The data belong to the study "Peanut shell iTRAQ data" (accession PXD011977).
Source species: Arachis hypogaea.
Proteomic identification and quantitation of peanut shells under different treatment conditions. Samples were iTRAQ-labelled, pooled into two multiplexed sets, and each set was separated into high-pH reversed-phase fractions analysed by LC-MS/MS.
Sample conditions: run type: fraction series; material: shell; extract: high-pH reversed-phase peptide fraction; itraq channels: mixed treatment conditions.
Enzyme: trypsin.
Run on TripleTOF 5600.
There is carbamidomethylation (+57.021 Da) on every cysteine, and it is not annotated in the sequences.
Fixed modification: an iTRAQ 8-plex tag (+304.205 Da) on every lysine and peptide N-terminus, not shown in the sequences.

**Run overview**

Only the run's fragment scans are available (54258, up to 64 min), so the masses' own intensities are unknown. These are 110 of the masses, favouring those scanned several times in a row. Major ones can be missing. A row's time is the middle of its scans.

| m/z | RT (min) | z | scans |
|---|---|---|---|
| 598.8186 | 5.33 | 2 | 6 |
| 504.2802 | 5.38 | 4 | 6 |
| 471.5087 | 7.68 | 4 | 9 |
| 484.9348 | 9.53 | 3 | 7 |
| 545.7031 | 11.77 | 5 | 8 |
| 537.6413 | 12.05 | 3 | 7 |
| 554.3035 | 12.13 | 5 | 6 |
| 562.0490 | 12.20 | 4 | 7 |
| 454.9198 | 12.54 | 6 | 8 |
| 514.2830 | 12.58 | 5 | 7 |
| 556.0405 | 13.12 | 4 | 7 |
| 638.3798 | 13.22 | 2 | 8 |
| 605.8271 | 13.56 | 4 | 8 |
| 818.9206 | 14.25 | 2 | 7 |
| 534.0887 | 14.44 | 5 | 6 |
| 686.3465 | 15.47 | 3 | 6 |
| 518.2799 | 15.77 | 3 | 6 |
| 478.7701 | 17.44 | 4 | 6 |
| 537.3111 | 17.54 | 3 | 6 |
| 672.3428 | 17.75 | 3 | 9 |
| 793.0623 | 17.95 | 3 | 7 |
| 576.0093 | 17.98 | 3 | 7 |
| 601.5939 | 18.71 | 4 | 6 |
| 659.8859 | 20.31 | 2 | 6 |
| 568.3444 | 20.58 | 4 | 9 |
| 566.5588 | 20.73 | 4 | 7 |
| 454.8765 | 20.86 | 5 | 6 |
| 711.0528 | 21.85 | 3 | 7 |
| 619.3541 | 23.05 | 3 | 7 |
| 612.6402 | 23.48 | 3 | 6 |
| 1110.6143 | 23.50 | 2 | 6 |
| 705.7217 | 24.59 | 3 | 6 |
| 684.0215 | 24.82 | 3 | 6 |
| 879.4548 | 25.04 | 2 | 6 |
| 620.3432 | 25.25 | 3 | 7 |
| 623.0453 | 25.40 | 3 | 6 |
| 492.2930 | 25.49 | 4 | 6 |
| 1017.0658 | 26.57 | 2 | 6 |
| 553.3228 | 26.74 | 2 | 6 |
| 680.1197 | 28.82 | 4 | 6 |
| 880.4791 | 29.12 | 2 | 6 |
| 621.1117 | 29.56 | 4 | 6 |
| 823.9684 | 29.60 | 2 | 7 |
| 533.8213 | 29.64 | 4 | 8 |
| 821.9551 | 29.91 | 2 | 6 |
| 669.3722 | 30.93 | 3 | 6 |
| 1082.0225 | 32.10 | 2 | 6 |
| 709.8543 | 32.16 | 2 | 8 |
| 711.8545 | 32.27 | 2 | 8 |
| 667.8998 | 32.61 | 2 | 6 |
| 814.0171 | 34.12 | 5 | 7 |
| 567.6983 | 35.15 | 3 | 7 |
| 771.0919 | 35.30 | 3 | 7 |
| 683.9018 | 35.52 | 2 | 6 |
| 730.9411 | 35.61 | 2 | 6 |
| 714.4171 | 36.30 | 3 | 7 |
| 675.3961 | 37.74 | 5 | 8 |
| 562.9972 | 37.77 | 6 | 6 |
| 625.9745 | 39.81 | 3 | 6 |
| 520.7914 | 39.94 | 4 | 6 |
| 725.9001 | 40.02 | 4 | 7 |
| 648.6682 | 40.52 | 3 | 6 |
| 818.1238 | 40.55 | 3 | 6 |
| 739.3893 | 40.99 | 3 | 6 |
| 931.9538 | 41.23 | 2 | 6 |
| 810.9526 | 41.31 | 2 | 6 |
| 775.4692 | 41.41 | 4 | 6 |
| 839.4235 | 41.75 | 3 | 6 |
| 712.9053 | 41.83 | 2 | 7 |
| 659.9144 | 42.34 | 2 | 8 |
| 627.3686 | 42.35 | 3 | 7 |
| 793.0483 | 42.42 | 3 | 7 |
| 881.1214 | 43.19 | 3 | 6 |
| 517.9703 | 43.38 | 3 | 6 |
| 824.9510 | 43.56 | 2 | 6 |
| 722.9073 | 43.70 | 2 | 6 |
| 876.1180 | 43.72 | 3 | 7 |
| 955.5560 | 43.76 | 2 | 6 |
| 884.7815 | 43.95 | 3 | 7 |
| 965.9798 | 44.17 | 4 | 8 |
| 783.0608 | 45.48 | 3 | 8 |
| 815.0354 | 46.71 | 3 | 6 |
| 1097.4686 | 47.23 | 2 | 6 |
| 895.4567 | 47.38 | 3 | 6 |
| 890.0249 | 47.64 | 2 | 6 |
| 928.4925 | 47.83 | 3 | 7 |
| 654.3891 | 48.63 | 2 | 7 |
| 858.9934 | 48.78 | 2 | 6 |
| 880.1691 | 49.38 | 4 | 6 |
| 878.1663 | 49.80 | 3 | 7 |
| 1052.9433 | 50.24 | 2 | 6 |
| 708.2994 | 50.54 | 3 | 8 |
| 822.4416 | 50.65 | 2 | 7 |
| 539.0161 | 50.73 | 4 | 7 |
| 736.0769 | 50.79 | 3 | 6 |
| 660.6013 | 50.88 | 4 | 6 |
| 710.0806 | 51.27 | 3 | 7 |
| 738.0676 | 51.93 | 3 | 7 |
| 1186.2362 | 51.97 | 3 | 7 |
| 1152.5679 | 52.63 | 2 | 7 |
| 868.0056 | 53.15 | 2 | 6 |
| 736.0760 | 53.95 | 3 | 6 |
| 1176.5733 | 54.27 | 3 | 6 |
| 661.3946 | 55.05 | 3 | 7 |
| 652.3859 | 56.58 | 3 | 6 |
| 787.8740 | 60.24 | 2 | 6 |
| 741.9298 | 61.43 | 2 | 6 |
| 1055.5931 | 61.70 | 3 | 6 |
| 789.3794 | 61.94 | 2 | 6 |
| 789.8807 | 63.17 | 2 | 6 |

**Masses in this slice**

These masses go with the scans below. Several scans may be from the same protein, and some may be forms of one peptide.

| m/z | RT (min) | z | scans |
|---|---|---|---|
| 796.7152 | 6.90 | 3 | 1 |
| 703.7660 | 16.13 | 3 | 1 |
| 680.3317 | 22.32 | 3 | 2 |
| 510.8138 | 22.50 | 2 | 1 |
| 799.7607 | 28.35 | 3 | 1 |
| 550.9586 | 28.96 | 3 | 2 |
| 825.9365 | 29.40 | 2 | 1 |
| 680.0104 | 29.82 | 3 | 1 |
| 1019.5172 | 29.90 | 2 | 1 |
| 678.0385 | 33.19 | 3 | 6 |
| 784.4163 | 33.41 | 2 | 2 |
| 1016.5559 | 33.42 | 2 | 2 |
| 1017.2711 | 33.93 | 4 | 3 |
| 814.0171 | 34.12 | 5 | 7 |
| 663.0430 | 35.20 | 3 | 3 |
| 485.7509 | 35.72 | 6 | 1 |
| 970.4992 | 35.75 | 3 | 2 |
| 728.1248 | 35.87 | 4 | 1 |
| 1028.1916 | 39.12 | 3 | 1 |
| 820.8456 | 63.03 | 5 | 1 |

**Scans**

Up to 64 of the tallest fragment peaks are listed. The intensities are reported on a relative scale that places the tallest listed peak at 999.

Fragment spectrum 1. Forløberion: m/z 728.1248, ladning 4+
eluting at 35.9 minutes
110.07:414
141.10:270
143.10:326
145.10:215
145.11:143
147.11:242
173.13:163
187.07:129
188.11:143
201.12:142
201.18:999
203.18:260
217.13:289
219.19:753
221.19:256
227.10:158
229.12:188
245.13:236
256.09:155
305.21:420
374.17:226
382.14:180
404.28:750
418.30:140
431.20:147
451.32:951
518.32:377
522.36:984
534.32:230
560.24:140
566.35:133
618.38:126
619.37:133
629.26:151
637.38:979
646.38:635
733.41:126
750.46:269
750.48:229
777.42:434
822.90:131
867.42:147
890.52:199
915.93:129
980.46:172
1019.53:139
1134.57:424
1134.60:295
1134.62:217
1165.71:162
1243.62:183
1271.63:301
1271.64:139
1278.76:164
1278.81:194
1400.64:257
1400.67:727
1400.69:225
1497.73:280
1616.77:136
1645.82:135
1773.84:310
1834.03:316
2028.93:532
Assignment: VNQMIEDHEPFEGESLLDAK
P(correct): 99%
Peak assignments:
- 451.32: y1 +K
- 522.36: y2 +A
- 637.38: y3 +D
- 750.46: y4 +L
- 404.28: b1 +V
- 518.32: b2 +N
- 646.38: b3 +Q
- 777.42: b4 +M
- 1134.57: b7 +IED
- 1271.63: b8 +H
- 1400.67: b9 +E
- 1497.73: b10 +P
- 822.90: b11²⁺ +F
- 1773.84: b12 +E
- 915.93: b13²⁺ +G
- 980.46: b14²⁺ +E
- 619.37: y3-H2O
- 2028.93: b15-H2O
- 618.38: a3
- 173.13: internal SL-CO
- 187.07: internal EG
- 201.12: internal SL
- 217.13: internal MI-CO
- 227.10: internal EP
- 229.12: internal LD
- 245.13: internal MI
- 374.17: internal MIE
- 382.14: internal EDH
- 110.07: imm. H
- 305.21: intact tag

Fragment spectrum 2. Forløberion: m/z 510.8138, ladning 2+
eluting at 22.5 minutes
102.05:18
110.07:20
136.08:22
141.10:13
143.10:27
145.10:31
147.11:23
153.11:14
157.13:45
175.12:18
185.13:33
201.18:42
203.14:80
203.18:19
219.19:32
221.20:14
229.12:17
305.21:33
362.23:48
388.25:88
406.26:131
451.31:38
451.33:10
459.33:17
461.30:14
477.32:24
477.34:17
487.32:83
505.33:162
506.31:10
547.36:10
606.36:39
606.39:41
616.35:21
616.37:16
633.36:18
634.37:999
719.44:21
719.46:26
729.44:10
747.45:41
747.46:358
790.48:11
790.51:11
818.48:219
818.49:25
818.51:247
Assignment: TVEIAIA
P(correct): 55%
Peak assignments:
- 203.14: y2 +IA
- 406.26: b1 +T
- 505.33: b2 +V
- 634.37: b3 +E
- 747.46: b4 +I
- 818.49: b5 +A
- 185.13: y2-H2O
- 487.32: b2-H2O
- 729.44: b4-H2O
- 719.46: a4
- 229.12: internal VE
- 102.05: imm. E
- 305.21: intact tag

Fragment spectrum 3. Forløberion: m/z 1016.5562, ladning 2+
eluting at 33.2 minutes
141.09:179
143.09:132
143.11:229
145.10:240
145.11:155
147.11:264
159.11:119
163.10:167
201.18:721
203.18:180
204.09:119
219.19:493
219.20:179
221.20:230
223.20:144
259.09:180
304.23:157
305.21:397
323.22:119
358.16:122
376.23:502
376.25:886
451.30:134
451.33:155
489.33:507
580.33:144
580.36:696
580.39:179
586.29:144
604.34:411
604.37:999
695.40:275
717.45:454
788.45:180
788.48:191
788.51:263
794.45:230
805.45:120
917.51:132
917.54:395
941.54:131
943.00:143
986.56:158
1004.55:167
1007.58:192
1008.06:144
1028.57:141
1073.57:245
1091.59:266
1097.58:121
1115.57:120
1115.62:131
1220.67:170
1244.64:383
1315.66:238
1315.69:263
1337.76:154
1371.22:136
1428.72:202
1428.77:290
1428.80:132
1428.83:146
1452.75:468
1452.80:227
Assignment: AIDLAESSFVDKE
P(correct): 99%
Peak assignments:
- 580.36: y2 +KE
- 794.45: y4 +VD
- 941.54: y5 +F
- 1028.57: y6 +S
- 1115.57: y7 +S
- 1244.64: y8 +E
- 1315.66: y9 +A
- 1428.77: y10 +L
- 376.25: b1 +A
- 489.33: b2 +I
- 604.37: b3 +D
- 717.45: b4 +L
- 788.48: b5 +A
- 917.54: b6 +E
- 1004.55: b7 +S
- 1091.59: b8 +S
- 1452.75: b11 +FVD
- 1097.58: y7-H2O
- 986.56: b7-H2O
- 1073.57: b8-H2O
- 1220.67: b9-H2O
- 1008.06: p-NH3²⁺

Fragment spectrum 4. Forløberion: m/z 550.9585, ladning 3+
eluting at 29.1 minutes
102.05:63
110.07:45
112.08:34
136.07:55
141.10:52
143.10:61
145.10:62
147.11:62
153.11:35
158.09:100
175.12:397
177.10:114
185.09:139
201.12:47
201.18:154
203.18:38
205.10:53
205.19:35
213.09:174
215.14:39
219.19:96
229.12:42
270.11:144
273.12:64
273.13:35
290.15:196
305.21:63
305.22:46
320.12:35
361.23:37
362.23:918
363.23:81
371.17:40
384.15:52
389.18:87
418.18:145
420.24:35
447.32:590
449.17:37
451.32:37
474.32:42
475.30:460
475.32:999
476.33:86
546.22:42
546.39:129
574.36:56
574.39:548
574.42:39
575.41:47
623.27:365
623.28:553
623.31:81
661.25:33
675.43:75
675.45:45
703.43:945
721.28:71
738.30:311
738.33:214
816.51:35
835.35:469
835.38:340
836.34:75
Assignment: GLVELPDGFEDR
P(correct): 99%
Peak assignments:
- 175.12: y1 +R
- 290.15: y2 +D
- 623.28: y5 +GFE
- 738.30: y6 +D
- 835.35: y7 +P
- 418.18: y7²⁺
- 362.23: b1 +G
- 475.32: b2 +L
- 574.39: b3 +V
- 703.43: b4 +E
- 816.51: b5 +L
- 158.09: y1-NH3
- 273.12: y2-NH3
- 721.28: y6-NH3
- 447.32: a2
- 546.39: a3
- 185.09: internal PD-CO
- 201.12: internal VE-CO
- 213.09: internal PD
- 229.12: internal VE
- 270.11: internal PDG
- 320.12: internal DGF
- 661.25: internal PDGFED
- 102.05: imm. E

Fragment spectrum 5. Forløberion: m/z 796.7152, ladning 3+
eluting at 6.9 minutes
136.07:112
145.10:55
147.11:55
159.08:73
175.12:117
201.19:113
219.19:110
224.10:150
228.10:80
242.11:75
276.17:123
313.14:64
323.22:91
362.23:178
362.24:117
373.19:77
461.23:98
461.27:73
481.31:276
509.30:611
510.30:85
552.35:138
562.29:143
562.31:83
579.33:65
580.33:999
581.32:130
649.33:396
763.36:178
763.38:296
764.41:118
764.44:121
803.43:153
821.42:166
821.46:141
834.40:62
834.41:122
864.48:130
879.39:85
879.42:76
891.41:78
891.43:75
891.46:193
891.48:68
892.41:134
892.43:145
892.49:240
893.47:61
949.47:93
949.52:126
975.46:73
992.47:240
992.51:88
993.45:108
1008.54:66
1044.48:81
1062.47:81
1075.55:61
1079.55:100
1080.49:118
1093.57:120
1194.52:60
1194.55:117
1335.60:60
Assignment: GFAPSGAGSGTNSTGAN[Deamidated]STANTR
P(correct): 70%
Competing matches: GFAPSGAGSGTN[Deamidated]STGANSTANTR, 20%
Peak assignments for the leading candidate:
- 175.12: y1 +R
- 276.17: y2 +T
- 562.29: y5 +TAN
- 649.33: y6 +S
- 892.41: y9 +GAN[Deamidated]
- 993.45: y10 +T
- 1080.49: y11 +S
- 1194.55: y12 +N
- 362.23: b1 +G
- 509.30: b2 +F
- 580.33: b3 +A
- 764.44: b5 +PS
- 821.46: b6 +G
- 892.49: b7 +A
- 949.52: b8 +G
- 1093.57: b10 +SG
- 373.19: y3-NH3
- 975.46: y10-H2O
- 1062.47: y11-H2O
- 1335.60: y14-NH3
- 803.43: b6-H2O
- 1075.55: b10-H2O
- 481.31: a2
- 552.35: a3
- 159.08: internal GT
- 224.10: internal PSG-H2O
- 242.11: internal PSG

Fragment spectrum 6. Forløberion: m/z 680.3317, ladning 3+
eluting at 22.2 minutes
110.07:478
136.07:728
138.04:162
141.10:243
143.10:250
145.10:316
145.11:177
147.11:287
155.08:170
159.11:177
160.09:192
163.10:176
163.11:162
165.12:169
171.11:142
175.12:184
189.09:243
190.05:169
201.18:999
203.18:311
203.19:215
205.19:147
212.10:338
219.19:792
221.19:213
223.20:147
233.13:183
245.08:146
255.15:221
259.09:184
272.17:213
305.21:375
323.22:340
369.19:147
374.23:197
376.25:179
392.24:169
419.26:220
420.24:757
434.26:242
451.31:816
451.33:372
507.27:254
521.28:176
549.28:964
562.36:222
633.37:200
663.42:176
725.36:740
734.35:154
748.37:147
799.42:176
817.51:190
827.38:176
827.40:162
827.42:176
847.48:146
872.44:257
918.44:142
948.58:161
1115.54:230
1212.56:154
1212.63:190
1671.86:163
Assignment: DEMFPGGEFPNQNPR
P(correct): 90%
Peak assignments:
- 175.12: y1 +R
- 272.17: y2 +P
- 725.36: y6
- 872.44: y7 +F
- 1115.54: y10 +GGE
- 1212.56: y11 +P
- 420.24: b1 +D
- 549.28: b2 +E
- 827.40: b4 +MF
- 255.15: y2-NH3
- 369.19: y3-NH3
- 392.24: a1
- 521.28: a2
- 212.10: internal PGG
- 305.21: intact tag

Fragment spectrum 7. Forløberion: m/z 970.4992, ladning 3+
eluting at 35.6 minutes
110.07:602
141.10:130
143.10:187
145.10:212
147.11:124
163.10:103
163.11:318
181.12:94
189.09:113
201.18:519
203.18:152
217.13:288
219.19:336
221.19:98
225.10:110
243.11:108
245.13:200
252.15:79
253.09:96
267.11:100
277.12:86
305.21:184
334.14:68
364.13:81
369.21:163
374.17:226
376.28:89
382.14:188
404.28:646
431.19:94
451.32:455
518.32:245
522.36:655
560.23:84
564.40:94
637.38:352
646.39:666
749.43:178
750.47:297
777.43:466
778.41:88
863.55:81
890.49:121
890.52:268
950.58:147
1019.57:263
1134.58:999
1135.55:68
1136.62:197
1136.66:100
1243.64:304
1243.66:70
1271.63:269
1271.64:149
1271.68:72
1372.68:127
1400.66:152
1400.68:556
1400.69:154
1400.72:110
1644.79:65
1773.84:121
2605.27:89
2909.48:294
Same neutral mass as scan 1, at another charge and at about the same time. Recurring here: scan 1's b7, b8, b9, b12, y1, y2, y3 and y4.
Assignment: VNQMIEDHEPFEGESLLDAK
P(correct): 99%
Peak assignments:
- 451.32: y1 +K
- 522.36: y2 +A
- 637.38: y3 +D
- 750.47: y4 +L
- 863.55: y5 +L
- 950.58: y6 +S
- 1136.66: y8 +GE
- 404.28: b1 +V
- 518.32: b2 +N
- 646.39: b3 +Q
- 777.43: b4 +M
- 890.52: b5 +I
- 1019.57: b6 +E
- 1134.58: b7 +D
- 1271.63: b8 +H
- 1400.68: b9 +E
- 1644.79: b11 +PF
- 1773.84: b12 +E
- 376.28: a1
- 749.43: a4
- 1243.64: a8
- 1372.68: a9
- 2909.48: p
- 225.10: internal DH-CO
- 243.11: internal NQ
- 245.13: internal MI
- 253.09: internal DH
- 267.11: internal HE
- 277.12: internal FE
- 334.14: internal FEG
- 364.13: internal EDH-H2O
- 374.17: internal EPF
- 382.14: internal EDH
- 431.19: internal PFEG
- 110.07: imm. H
- 305.21: intact tag

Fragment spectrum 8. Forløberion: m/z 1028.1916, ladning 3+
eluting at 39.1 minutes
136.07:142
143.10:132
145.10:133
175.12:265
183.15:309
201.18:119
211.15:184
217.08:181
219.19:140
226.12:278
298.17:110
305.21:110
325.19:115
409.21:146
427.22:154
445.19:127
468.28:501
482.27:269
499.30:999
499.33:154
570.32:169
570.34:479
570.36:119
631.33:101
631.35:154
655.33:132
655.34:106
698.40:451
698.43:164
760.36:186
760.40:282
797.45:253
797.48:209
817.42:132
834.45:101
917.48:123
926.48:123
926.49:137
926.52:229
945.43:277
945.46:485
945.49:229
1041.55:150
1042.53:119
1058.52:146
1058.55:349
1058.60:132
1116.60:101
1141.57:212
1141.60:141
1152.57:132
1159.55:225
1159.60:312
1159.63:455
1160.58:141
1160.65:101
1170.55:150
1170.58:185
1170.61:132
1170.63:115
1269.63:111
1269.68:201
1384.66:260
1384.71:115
Assignment: YYEGQLTPISEIDVEDEVQAPQVR
P(correct): 99%
Peak assignments:
- 175.12: y1 +R
- 499.30: y4 +PQV
- 570.34: y5 +A
- 698.40: y6 +Q
- 797.45: y7 +V
- 926.49: y8 +E
- 1041.55: y9 +D
- 1170.58: y10 +E
- 1269.63: y11 +V
- 1384.66: y12 +D
- 468.28: b1 +Y
- 631.33: b2 +Y
- 760.40: b3 +E
- 817.42: b4 +G
- 945.46: b5 +Q
- 1058.55: b6 +L
- 1159.60: b7 +T
- 482.27: y4-NH3
- 1152.57: y10-H2O
- 1141.60: b7-H2O
- 183.15: internal PI-CO
- 211.15: internal PI
- 217.08: internal SE
- 226.12: internal PQ
- 298.17: internal PIS
- 325.19: internal PQV
- 427.22: internal PISE
- 445.19: internal SEID
- 655.33: internal PISEID
- 136.07: imm. Y
- 305.21: intact tag

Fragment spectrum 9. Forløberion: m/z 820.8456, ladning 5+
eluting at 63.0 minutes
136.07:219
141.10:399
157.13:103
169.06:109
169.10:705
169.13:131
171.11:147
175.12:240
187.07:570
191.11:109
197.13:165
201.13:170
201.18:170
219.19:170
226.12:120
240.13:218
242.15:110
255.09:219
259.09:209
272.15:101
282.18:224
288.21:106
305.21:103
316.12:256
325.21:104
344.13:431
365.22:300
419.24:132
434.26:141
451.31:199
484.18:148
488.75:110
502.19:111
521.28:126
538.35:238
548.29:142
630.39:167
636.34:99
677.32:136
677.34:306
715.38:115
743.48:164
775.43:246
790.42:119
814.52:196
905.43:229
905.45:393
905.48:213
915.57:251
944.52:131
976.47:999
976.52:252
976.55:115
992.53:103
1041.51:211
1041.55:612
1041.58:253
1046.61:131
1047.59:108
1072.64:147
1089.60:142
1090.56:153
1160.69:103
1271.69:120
Assignment: ENELDALVTIGSDAATVLAIGGYPAITVPAGYDSK
P(correct): 90%
Peak assignments:
- 451.31: y1 +K
- 538.35: y2 +S
- 1041.55: y7
- 521.28: y7²⁺
- 992.53: y17²⁺
- 434.26: b1 +E
- 548.29: b2 +N
- 677.34: b3 +E
- 790.42: b4 +L
- 905.45: b5 +D
- 636.34: y3-NH3
- 1089.60: y19-H2O²⁺
- 1271.69: b9-H2O
- 226.12: internal PAG
- 282.18: internal PAI
- 136.07: imm. Y
- 305.21: intact tag

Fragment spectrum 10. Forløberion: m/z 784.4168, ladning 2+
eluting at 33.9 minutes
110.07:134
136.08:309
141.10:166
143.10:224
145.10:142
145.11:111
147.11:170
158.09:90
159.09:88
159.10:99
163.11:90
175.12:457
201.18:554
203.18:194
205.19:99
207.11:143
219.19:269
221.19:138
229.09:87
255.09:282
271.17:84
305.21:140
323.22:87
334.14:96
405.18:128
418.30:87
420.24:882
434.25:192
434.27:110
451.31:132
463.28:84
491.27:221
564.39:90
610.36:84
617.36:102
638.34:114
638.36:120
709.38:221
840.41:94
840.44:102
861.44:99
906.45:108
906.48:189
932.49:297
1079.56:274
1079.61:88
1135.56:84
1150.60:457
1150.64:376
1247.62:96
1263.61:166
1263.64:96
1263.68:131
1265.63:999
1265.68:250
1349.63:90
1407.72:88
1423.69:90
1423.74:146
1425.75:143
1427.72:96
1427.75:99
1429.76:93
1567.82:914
Assignment: ELDLEAAFAER
P(correct): 70%
Competing matches: EQSRGGRFGGGR, 5%
More than one sequence is compatible with the scan.
Peak assignments for the leading candidate:
- 175.12: y1 +R
- 906.48: y8
- 434.25: b1 +E
- 158.09: y1-NH3
- 1567.82: p

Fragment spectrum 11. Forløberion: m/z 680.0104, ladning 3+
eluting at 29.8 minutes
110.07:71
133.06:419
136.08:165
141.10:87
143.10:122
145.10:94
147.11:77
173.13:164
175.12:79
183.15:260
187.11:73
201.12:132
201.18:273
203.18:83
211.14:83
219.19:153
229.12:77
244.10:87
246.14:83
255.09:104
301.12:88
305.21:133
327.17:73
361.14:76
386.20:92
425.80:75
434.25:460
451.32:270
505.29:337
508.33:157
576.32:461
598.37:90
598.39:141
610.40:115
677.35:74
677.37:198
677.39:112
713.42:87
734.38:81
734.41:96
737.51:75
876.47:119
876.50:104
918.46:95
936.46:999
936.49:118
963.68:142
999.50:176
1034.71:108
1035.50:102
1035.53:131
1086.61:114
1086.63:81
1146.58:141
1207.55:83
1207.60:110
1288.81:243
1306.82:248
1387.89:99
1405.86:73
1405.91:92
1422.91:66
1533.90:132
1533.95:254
Assignment: EAATGSDVGDQLGSLSLN
P(correct): 99%
Peak assignments:
- 133.06: y1 +N
- 246.14: y2 +L
- 434.25: b1 +E
- 505.29: b2 +A
- 576.32: b3 +A
- 677.37: b4 +T
- 734.41: b5 +G
- 936.46: b7 +SD
- 1035.53: b8 +V
- 1207.55: b10 +GD
- 229.12: y2-NH3
- 918.46: b7-H2O
- 361.14: internal TGSD
- 386.20: internal QLGS
- 305.21: intact tag

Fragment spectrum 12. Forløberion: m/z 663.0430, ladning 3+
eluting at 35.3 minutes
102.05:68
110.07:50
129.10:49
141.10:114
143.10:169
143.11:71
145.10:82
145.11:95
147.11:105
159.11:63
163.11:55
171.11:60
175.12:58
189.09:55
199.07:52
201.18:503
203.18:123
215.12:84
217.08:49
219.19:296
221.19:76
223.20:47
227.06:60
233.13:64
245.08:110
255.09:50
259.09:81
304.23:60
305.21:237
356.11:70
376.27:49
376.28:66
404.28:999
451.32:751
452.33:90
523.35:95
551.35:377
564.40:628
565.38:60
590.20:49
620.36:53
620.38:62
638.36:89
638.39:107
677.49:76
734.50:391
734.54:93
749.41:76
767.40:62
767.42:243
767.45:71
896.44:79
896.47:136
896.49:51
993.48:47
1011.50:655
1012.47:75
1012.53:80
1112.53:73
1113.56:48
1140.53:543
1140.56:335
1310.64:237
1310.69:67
Assignment: VFSEEDEIGILK
P(correct): 99%
Peak assignments:
- 451.32: y1 +K
- 564.40: y2 +L
- 677.49: y3 +I
- 734.50: y4 +G
- 404.28: b1 +V
- 551.35: b2 +F
- 638.39: b3 +S
- 767.42: b4 +E
- 896.47: b5 +E
- 1011.50: b6 +D
- 1140.53: b7 +E
- 1310.64: b9 +IG
- 749.41: b4-H2O
- 993.48: b6-H2O
- 376.28: a1
- 523.35: a2
- 1112.53: a7
- 171.11: internal IG
- 199.07: internal SE-H2O
- 217.08: internal SE
- 227.06: internal ED-H2O
- 245.08: internal ED
- 259.09: internal EE
- 102.05: imm. E
- 305.21: intact tag

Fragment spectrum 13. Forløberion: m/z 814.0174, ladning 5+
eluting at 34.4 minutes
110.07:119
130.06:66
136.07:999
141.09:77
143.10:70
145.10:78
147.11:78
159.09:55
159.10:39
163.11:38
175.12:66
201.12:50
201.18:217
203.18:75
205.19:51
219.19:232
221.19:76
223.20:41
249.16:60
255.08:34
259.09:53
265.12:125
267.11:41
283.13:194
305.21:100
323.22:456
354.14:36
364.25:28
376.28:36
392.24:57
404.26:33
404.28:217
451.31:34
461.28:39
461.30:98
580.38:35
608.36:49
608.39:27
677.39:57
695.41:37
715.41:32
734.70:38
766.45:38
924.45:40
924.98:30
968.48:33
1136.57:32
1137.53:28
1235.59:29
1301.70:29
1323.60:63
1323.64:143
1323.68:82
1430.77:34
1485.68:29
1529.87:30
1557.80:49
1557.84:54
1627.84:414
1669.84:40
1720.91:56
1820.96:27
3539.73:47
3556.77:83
Assignment: VGFSASSGNQYQSHSVLSWSFYSGLYYIGHK selected as M+1
P(correct): 50%
Peak assignments:
- 451.31: y1 +K
- 461.28: y5²⁺
- 404.28: b1 +V
- 461.30: b2 +G
- 608.36: b3 +F
- 695.41: b4 +S
- 766.45: b5 +A
- 1720.91: y12-H2O
- 1323.68: y20-NH3²⁺
- 677.39: b4-H2O
- 580.38: a3
- 110.07: imm. H
- 136.07: imm. Y
- 159.09: imm. W

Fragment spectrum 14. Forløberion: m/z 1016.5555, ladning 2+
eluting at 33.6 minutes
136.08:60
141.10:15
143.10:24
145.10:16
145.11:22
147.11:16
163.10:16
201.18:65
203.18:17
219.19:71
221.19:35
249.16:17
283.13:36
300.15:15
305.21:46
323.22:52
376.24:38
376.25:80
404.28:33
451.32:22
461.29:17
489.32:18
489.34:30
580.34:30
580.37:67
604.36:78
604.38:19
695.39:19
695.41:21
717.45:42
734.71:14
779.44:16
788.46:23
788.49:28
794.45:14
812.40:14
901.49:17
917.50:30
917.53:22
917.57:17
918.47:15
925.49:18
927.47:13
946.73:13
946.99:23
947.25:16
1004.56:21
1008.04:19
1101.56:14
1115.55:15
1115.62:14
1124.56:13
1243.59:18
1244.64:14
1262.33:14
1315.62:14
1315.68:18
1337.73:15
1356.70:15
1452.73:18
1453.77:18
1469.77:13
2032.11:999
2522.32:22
The same precursor as scan 3 and at about the same time. The peaks in common include scan 3's b5, b6, b7, b11, y2, y4, y8 and y9.
Assignment: AIDLAESSFVDKE
P(correct): 99%
Peak assignments:
- 580.37: y2 +KE
- 695.39: y3 +D
- 794.45: y4 +V
- 1244.64: y8
- 1315.68: y9 +A
- 376.25: b1 +A
- 489.34: b2 +I
- 604.36: b3 +D
- 717.45: b4 +L
- 788.49: b5 +A
- 917.53: b6 +E
- 1004.56: b7 +S
- 1337.73: b10 +SFV
- 1452.73: b11 +D
- 1008.04: p-NH3²⁺
- 2032.11: p
- 305.21: intact tag

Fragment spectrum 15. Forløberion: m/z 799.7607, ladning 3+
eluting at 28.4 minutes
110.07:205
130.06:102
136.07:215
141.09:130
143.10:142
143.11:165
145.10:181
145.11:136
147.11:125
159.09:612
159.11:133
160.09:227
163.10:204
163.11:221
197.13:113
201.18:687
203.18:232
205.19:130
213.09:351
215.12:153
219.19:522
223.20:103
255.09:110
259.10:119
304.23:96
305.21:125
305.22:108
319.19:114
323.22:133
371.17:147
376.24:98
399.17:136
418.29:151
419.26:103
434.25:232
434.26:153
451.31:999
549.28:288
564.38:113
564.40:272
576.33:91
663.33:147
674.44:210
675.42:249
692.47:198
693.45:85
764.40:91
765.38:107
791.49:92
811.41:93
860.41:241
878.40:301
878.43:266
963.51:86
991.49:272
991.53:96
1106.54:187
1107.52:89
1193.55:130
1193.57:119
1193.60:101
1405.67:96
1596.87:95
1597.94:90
Assignment: EDNTNIDSPDWIQIK selected as M+1
P(correct): 99%
Peak assignments:
- 451.31: y1 +K
- 564.40: y2 +I
- 692.47: y3 +Q
- 434.25: b1 +E
- 549.28: b2 +D
- 663.33: b3 +N
- 878.43: b5 +TN
- 991.49: b6 +I
- 1106.54: b7 +D
- 1193.55: b8 +S
- 674.44: y3-H2O
- 675.42: y3-NH3
- 860.41: b5-H2O
- 399.17: internal PDW
- 159.09: imm. W
- 305.21: intact tag

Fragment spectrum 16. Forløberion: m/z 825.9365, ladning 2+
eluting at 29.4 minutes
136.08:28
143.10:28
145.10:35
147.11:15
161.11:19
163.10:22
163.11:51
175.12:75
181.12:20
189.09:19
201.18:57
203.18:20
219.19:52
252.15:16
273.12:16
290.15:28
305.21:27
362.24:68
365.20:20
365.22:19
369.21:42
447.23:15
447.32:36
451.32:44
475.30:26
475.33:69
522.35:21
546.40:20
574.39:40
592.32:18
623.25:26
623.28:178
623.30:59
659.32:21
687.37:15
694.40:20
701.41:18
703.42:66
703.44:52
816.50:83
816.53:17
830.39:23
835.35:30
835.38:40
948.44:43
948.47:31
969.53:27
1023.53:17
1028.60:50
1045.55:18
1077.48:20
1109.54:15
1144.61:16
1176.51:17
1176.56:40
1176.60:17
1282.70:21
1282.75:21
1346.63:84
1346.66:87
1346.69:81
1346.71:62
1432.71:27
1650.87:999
The same neutral mass as scan 4, at another charge and at about the same time. Shared peaks include scan 4's b2, b3, b4, b5, y1, y2, y5 and y7.
Assignment: GLVELPDGFEDR
P(correct): 99%
Peak assignments:
- 175.12: y1 +R
- 290.15: y2 +D
- 623.28: y5 +GFE
- 835.35: y7 +PD
- 948.44: y8 +L
- 1077.48: y9 +E
- 1176.56: y10 +V
- 362.24: b1 +G
- 475.33: b2 +L
- 574.39: b3 +V
- 703.44: b4 +E
- 816.50: b5 +L
- 1028.60: b7 +PD
- 273.12: y2-NH3
- 447.32: a2
- 546.40: a3
- 1650.87: p

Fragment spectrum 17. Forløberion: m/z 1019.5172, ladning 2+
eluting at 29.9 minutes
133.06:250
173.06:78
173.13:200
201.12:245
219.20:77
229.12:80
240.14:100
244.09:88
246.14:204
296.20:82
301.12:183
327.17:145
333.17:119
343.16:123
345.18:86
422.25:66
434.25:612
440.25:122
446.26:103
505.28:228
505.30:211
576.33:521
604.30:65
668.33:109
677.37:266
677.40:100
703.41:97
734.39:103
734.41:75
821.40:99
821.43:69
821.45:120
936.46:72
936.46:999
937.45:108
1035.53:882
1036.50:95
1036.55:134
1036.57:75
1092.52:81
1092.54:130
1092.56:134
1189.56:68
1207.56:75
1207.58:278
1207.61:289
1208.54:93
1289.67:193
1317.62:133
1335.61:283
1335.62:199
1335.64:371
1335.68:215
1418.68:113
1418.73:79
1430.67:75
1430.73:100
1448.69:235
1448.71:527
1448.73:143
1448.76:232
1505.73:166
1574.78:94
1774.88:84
The same neutral mass as scan 11, in a different charge state and at about the same time. Shared peaks include that scan's b2, b3, b4, b7, b8, b10, y1 and y2.
Assignment: EAATGSDVGDQLGSLSLN
P(correct): 99%
Peak assignments:
- 133.06: y1 +N
- 246.14: y2 +L
- 333.17: y3 +S
- 446.26: y4 +L
- 703.41: y7 +LGS
- 434.25: b1 +E
- 505.30: b2 +A
- 576.33: b3 +A
- 677.37: b4 +T
- 734.39: b5 +G
- 821.43: b6 +S
- 936.46: b7 +D
- 1035.53: b8 +V
- 1092.54: b9 +G
- 1207.58: b10 +D
- 1335.64: b11 +Q
- 1448.71: b12 +L
- 1505.73: b13 +G
- 229.12: y2-NH3
- 1189.56: b10-H2O
- 1317.62: b11-H2O
- 1430.73: b12-H2O
- 1574.78: b14-H2O
- 1774.88: b16-H2O
- 173.06: internal GD
- 173.13: internal SL-CO
- 201.12: internal SL
- 244.09: internal DQ
- 301.12: internal GDQ
- 345.18: internal GSLS

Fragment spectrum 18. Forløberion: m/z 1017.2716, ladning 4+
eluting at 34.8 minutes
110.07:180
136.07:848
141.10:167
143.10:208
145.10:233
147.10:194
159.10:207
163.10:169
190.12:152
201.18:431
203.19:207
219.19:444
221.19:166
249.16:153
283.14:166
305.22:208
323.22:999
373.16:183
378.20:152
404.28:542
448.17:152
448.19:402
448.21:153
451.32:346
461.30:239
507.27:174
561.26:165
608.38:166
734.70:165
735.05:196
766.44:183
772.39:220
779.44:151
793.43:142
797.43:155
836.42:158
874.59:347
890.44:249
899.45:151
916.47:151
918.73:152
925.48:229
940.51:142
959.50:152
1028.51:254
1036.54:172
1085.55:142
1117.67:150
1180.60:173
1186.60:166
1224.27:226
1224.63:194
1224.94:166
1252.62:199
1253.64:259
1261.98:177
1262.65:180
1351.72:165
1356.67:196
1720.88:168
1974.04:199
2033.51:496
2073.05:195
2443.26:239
Assignment: VGFSASSGNQYQSHSVLSWSFYSGLYYIGHK selected as M+1
P(correct): 45%
Peak assignments:
- 451.32: y1 +K
- 1224.63: y18²⁺
- 404.28: b1 +V
- 461.30: b2 +G
- 608.38: b3 +F
- 766.44: b5 +SA
- 940.51: b7 +SS
- 1720.88: y12-H2O
- 110.07: imm. H
- 136.07: imm. Y
- 305.22: intact tag

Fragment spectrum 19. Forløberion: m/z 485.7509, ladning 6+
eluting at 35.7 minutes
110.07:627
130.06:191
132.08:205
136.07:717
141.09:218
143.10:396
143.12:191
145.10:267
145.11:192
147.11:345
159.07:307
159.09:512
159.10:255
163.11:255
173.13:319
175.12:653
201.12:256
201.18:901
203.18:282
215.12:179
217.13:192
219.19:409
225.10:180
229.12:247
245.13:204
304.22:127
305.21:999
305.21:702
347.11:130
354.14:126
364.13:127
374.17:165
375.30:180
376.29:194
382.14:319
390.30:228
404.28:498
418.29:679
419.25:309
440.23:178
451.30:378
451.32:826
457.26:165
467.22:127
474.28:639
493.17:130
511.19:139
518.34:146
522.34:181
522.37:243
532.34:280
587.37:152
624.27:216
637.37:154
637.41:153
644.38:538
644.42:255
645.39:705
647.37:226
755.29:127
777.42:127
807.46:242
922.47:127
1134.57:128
Same neutral mass as scan 1, at another charge and at about the same time. Recurring here: that scan's b1, b4, b7, y1, y2 and y3.
Assignment: VNQMIEDHEPFEGESLLDAK
P(correct): 90%
Peak assignments:
- 451.32: y1 +K
- 522.37: y2 +A
- 637.37: y3 +D
- 404.28: b1 +V
- 777.42: b4 +NQM
- 1134.57: b7 +IED
- 376.29: a1
- 110.07: imm. H
- 305.21: intact tag

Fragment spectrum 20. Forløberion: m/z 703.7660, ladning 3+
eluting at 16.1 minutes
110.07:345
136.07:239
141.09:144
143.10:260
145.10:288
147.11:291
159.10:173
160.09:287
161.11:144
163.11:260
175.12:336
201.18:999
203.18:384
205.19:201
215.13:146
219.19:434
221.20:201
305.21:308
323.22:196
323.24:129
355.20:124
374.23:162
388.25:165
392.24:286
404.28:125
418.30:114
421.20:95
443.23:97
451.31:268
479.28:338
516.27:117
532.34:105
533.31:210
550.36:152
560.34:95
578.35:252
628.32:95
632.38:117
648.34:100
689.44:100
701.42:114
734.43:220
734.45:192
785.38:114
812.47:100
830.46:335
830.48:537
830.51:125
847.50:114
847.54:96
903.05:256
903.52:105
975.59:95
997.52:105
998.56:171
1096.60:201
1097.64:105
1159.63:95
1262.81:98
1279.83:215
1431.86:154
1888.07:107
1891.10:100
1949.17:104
Assignment: SSVVGIKPTVGLTSR
P(correct): 99%
Peak assignments:
- 175.12: y1 +R
- 533.31: y5
- 632.38: y6 +V
- 830.48: y8 +PT
- 392.24: b1 +S
- 479.28: b2 +S
- 578.35: b3 +V
- 734.43: b5 +VG
- 847.54: b6 +I
- 1279.83: b7 +K
- 516.27: y5-NH3
- 812.47: y8-H2O
- 560.34: b3-H2O
- 1262.81: b7-NH3
- 550.36: a3
- 355.20: internal PTVG

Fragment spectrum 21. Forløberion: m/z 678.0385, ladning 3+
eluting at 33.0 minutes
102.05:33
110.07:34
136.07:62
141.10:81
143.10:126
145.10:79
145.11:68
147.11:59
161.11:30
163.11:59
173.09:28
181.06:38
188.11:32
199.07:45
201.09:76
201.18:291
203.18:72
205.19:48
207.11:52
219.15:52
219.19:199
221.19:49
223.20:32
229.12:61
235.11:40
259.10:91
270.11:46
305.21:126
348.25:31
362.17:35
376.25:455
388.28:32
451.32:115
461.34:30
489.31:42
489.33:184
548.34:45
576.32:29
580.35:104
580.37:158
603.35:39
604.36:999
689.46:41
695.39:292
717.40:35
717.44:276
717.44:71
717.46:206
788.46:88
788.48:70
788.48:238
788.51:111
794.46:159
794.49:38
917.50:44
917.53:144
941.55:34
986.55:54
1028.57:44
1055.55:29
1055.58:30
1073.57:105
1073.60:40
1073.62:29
Same neutral mass as scan 14, in a different charge state. Shared peaks include scan 14's b2, b3, b4, b5, b6, y2, y3 and y4.
Assignment: AIDLAESSFVDKE
P(correct): 99%
Peak assignments:
- 580.37: y2 +KE
- 695.39: y3 +D
- 794.46: y4 +V
- 376.25: b1 +A
- 489.33: b2 +I
- 604.36: b3 +D
- 717.44: b4 +L
- 788.48: b5 +A
- 917.53: b6 +E
- 986.55: b7-H2O
- 1073.57: b8-H2O
- 348.25: a1
- 461.34: a2
- 201.09: internal AE
- 229.12: internal ID
- 548.34: internal DK
- 102.05: imm. E
- 305.21: intact tag

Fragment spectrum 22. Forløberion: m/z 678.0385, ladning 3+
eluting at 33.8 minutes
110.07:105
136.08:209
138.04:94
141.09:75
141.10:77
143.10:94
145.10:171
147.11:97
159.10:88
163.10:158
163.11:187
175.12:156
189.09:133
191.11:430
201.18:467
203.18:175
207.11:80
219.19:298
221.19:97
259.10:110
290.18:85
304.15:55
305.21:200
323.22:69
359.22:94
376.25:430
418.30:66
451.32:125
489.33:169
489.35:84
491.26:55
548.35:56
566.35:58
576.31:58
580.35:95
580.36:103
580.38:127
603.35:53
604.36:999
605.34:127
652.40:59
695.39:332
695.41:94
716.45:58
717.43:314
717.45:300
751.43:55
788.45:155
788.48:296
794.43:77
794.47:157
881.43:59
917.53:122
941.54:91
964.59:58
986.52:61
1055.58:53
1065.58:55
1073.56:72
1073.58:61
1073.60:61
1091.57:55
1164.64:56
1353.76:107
The same precursor as scan 21. Recurring here: scan 21's b2, b3, b4, b5, b6, y2, y3 and y4.
Assignment: AIDLAESSFVDKE
P(correct): 99%
Peak assignments:
- 580.36: y2 +KE
- 695.39: y3 +D
- 794.47: y4 +V
- 941.54: y5 +F
- 376.25: b1 +A
- 489.33: b2 +I
- 604.36: b3 +D
- 717.45: b4 +L
- 788.48: b5 +A
- 917.53: b6 +E
- 1091.57: b8 +SS
- 1073.58: b8-H2O

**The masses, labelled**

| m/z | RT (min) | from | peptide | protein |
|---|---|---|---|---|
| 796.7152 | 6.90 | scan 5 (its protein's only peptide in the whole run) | GFAPSGAGSGTNSTGAN[Deamidated]STANTR (uncertain) | Ubiquitin domain-containing protein (A0A444WUT7) (rests on one peptide) |
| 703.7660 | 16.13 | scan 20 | SSVVGIKPTVGLTSR | Amidase domain-containing protein (A0A445E3H1) |
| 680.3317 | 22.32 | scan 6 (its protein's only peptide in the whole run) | DEMFPGGEFPNQNPR | Amine oxidase (A0A445AAM6) (rests on one peptide) |
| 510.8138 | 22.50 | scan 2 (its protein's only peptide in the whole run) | TVEIAIA (uncertain) | SHSP domain-containing protein (A0A444ZEG4), if the peptide is right (rests on one peptide) |
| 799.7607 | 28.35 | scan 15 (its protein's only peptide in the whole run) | EDNTNIDSPDWIQIK selected as M+1 | UDP-glycosyltransferases domain-containing protein (A0A445BAG5) (rests on one peptide) |
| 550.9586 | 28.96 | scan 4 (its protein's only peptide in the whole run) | GLVELPDGFEDR | UDP-glycosyltransferases domain-containing protein (A0A445BAG5) (rests on one peptide) |
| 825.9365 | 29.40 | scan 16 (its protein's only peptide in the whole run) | GLVELPDGFEDR | UDP-glycosyltransferases domain-containing protein (A0A445BAG5) (rests on one peptide) |
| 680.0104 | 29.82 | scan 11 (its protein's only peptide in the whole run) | EAATGSDVGDQLGSLSLN | Polyadenylate-binding protein (A0A444XTB3) (rests on one peptide) |
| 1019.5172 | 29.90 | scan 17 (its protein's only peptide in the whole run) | EAATGSDVGDQLGSLSLN | Polyadenylate-binding protein (A0A444XTB3) (rests on one peptide) |
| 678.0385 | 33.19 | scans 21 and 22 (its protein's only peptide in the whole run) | AIDLAESSFVDKE | anthranilate synthase (A0A444XUC6) (rests on one peptide) |
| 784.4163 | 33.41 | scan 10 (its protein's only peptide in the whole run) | ELDLEAAFAER (uncertain) | S1 motif domain-containing protein (A0A444XWG2), if the peptide is right (rests on one peptide) |
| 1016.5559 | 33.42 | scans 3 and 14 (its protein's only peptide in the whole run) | AIDLAESSFVDKE | anthranilate synthase (A0A444XUC6) (rests on one peptide) |
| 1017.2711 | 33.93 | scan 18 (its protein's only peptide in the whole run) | VGFSASSGNQYQSHSVLSWSFYSGLYYIGHK selected as M+1 (only a guess) | Alpha-methyl-mannoside-specific lectin (A0A444XTG3), if the peptide is right (rests on one peptide) |
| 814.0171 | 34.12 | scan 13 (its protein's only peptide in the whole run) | VGFSASSGNQYQSHSVLSWSFYSGLYYIGHK selected as M+1 (uncertain) | Alpha-methyl-mannoside-specific lectin (A0A444XTG3), if the peptide is right (rests on one peptide) |
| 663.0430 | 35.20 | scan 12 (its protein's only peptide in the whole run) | VFSEEDEIGILK | Glabrous enhancer-binding protein-like DBD domain-containing protein (A0A6B9VAF6) (rests on one peptide) |
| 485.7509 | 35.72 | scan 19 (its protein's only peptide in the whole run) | VNQMIEDHEPFEGESLLDAK | Elongation factor 1-gamma (A0A445EF60) (rests on one peptide) |
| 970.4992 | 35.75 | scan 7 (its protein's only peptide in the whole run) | VNQMIEDHEPFEGESLLDAK | Elongation factor 1-gamma (A0A445EF60) (rests on one peptide) |
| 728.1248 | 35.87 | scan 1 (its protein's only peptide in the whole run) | VNQMIEDHEPFEGESLLDAK | Elongation factor 1-gamma (A0A445EF60) (rests on one peptide) |
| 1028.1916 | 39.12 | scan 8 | YYEGQLTPISEIDVEDEVQAPQVR | RNA cytidine acetyltransferase (A0A445DS91) |
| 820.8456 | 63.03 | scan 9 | ENELDALVTIGSDAATVLAIGGYPAITVPAGYDSK | Amidase domain-containing protein (A0A445E3H1) |

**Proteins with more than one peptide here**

- Scans 4, 15 and 16: 2 peptides of UDP-glycosyltransferases domain-containing protein (Ahy_A10g050770, A0A445BAG5). These scans cover residues 270-284 and 335-346 of its 877 residues.
- Scans 9 and 20: 2 peptides of Amidase domain-containing protein (Ahy_A03g016451, A0A445E3H1). These scans cover residues 224-238 and 442-476 of its 523 residues.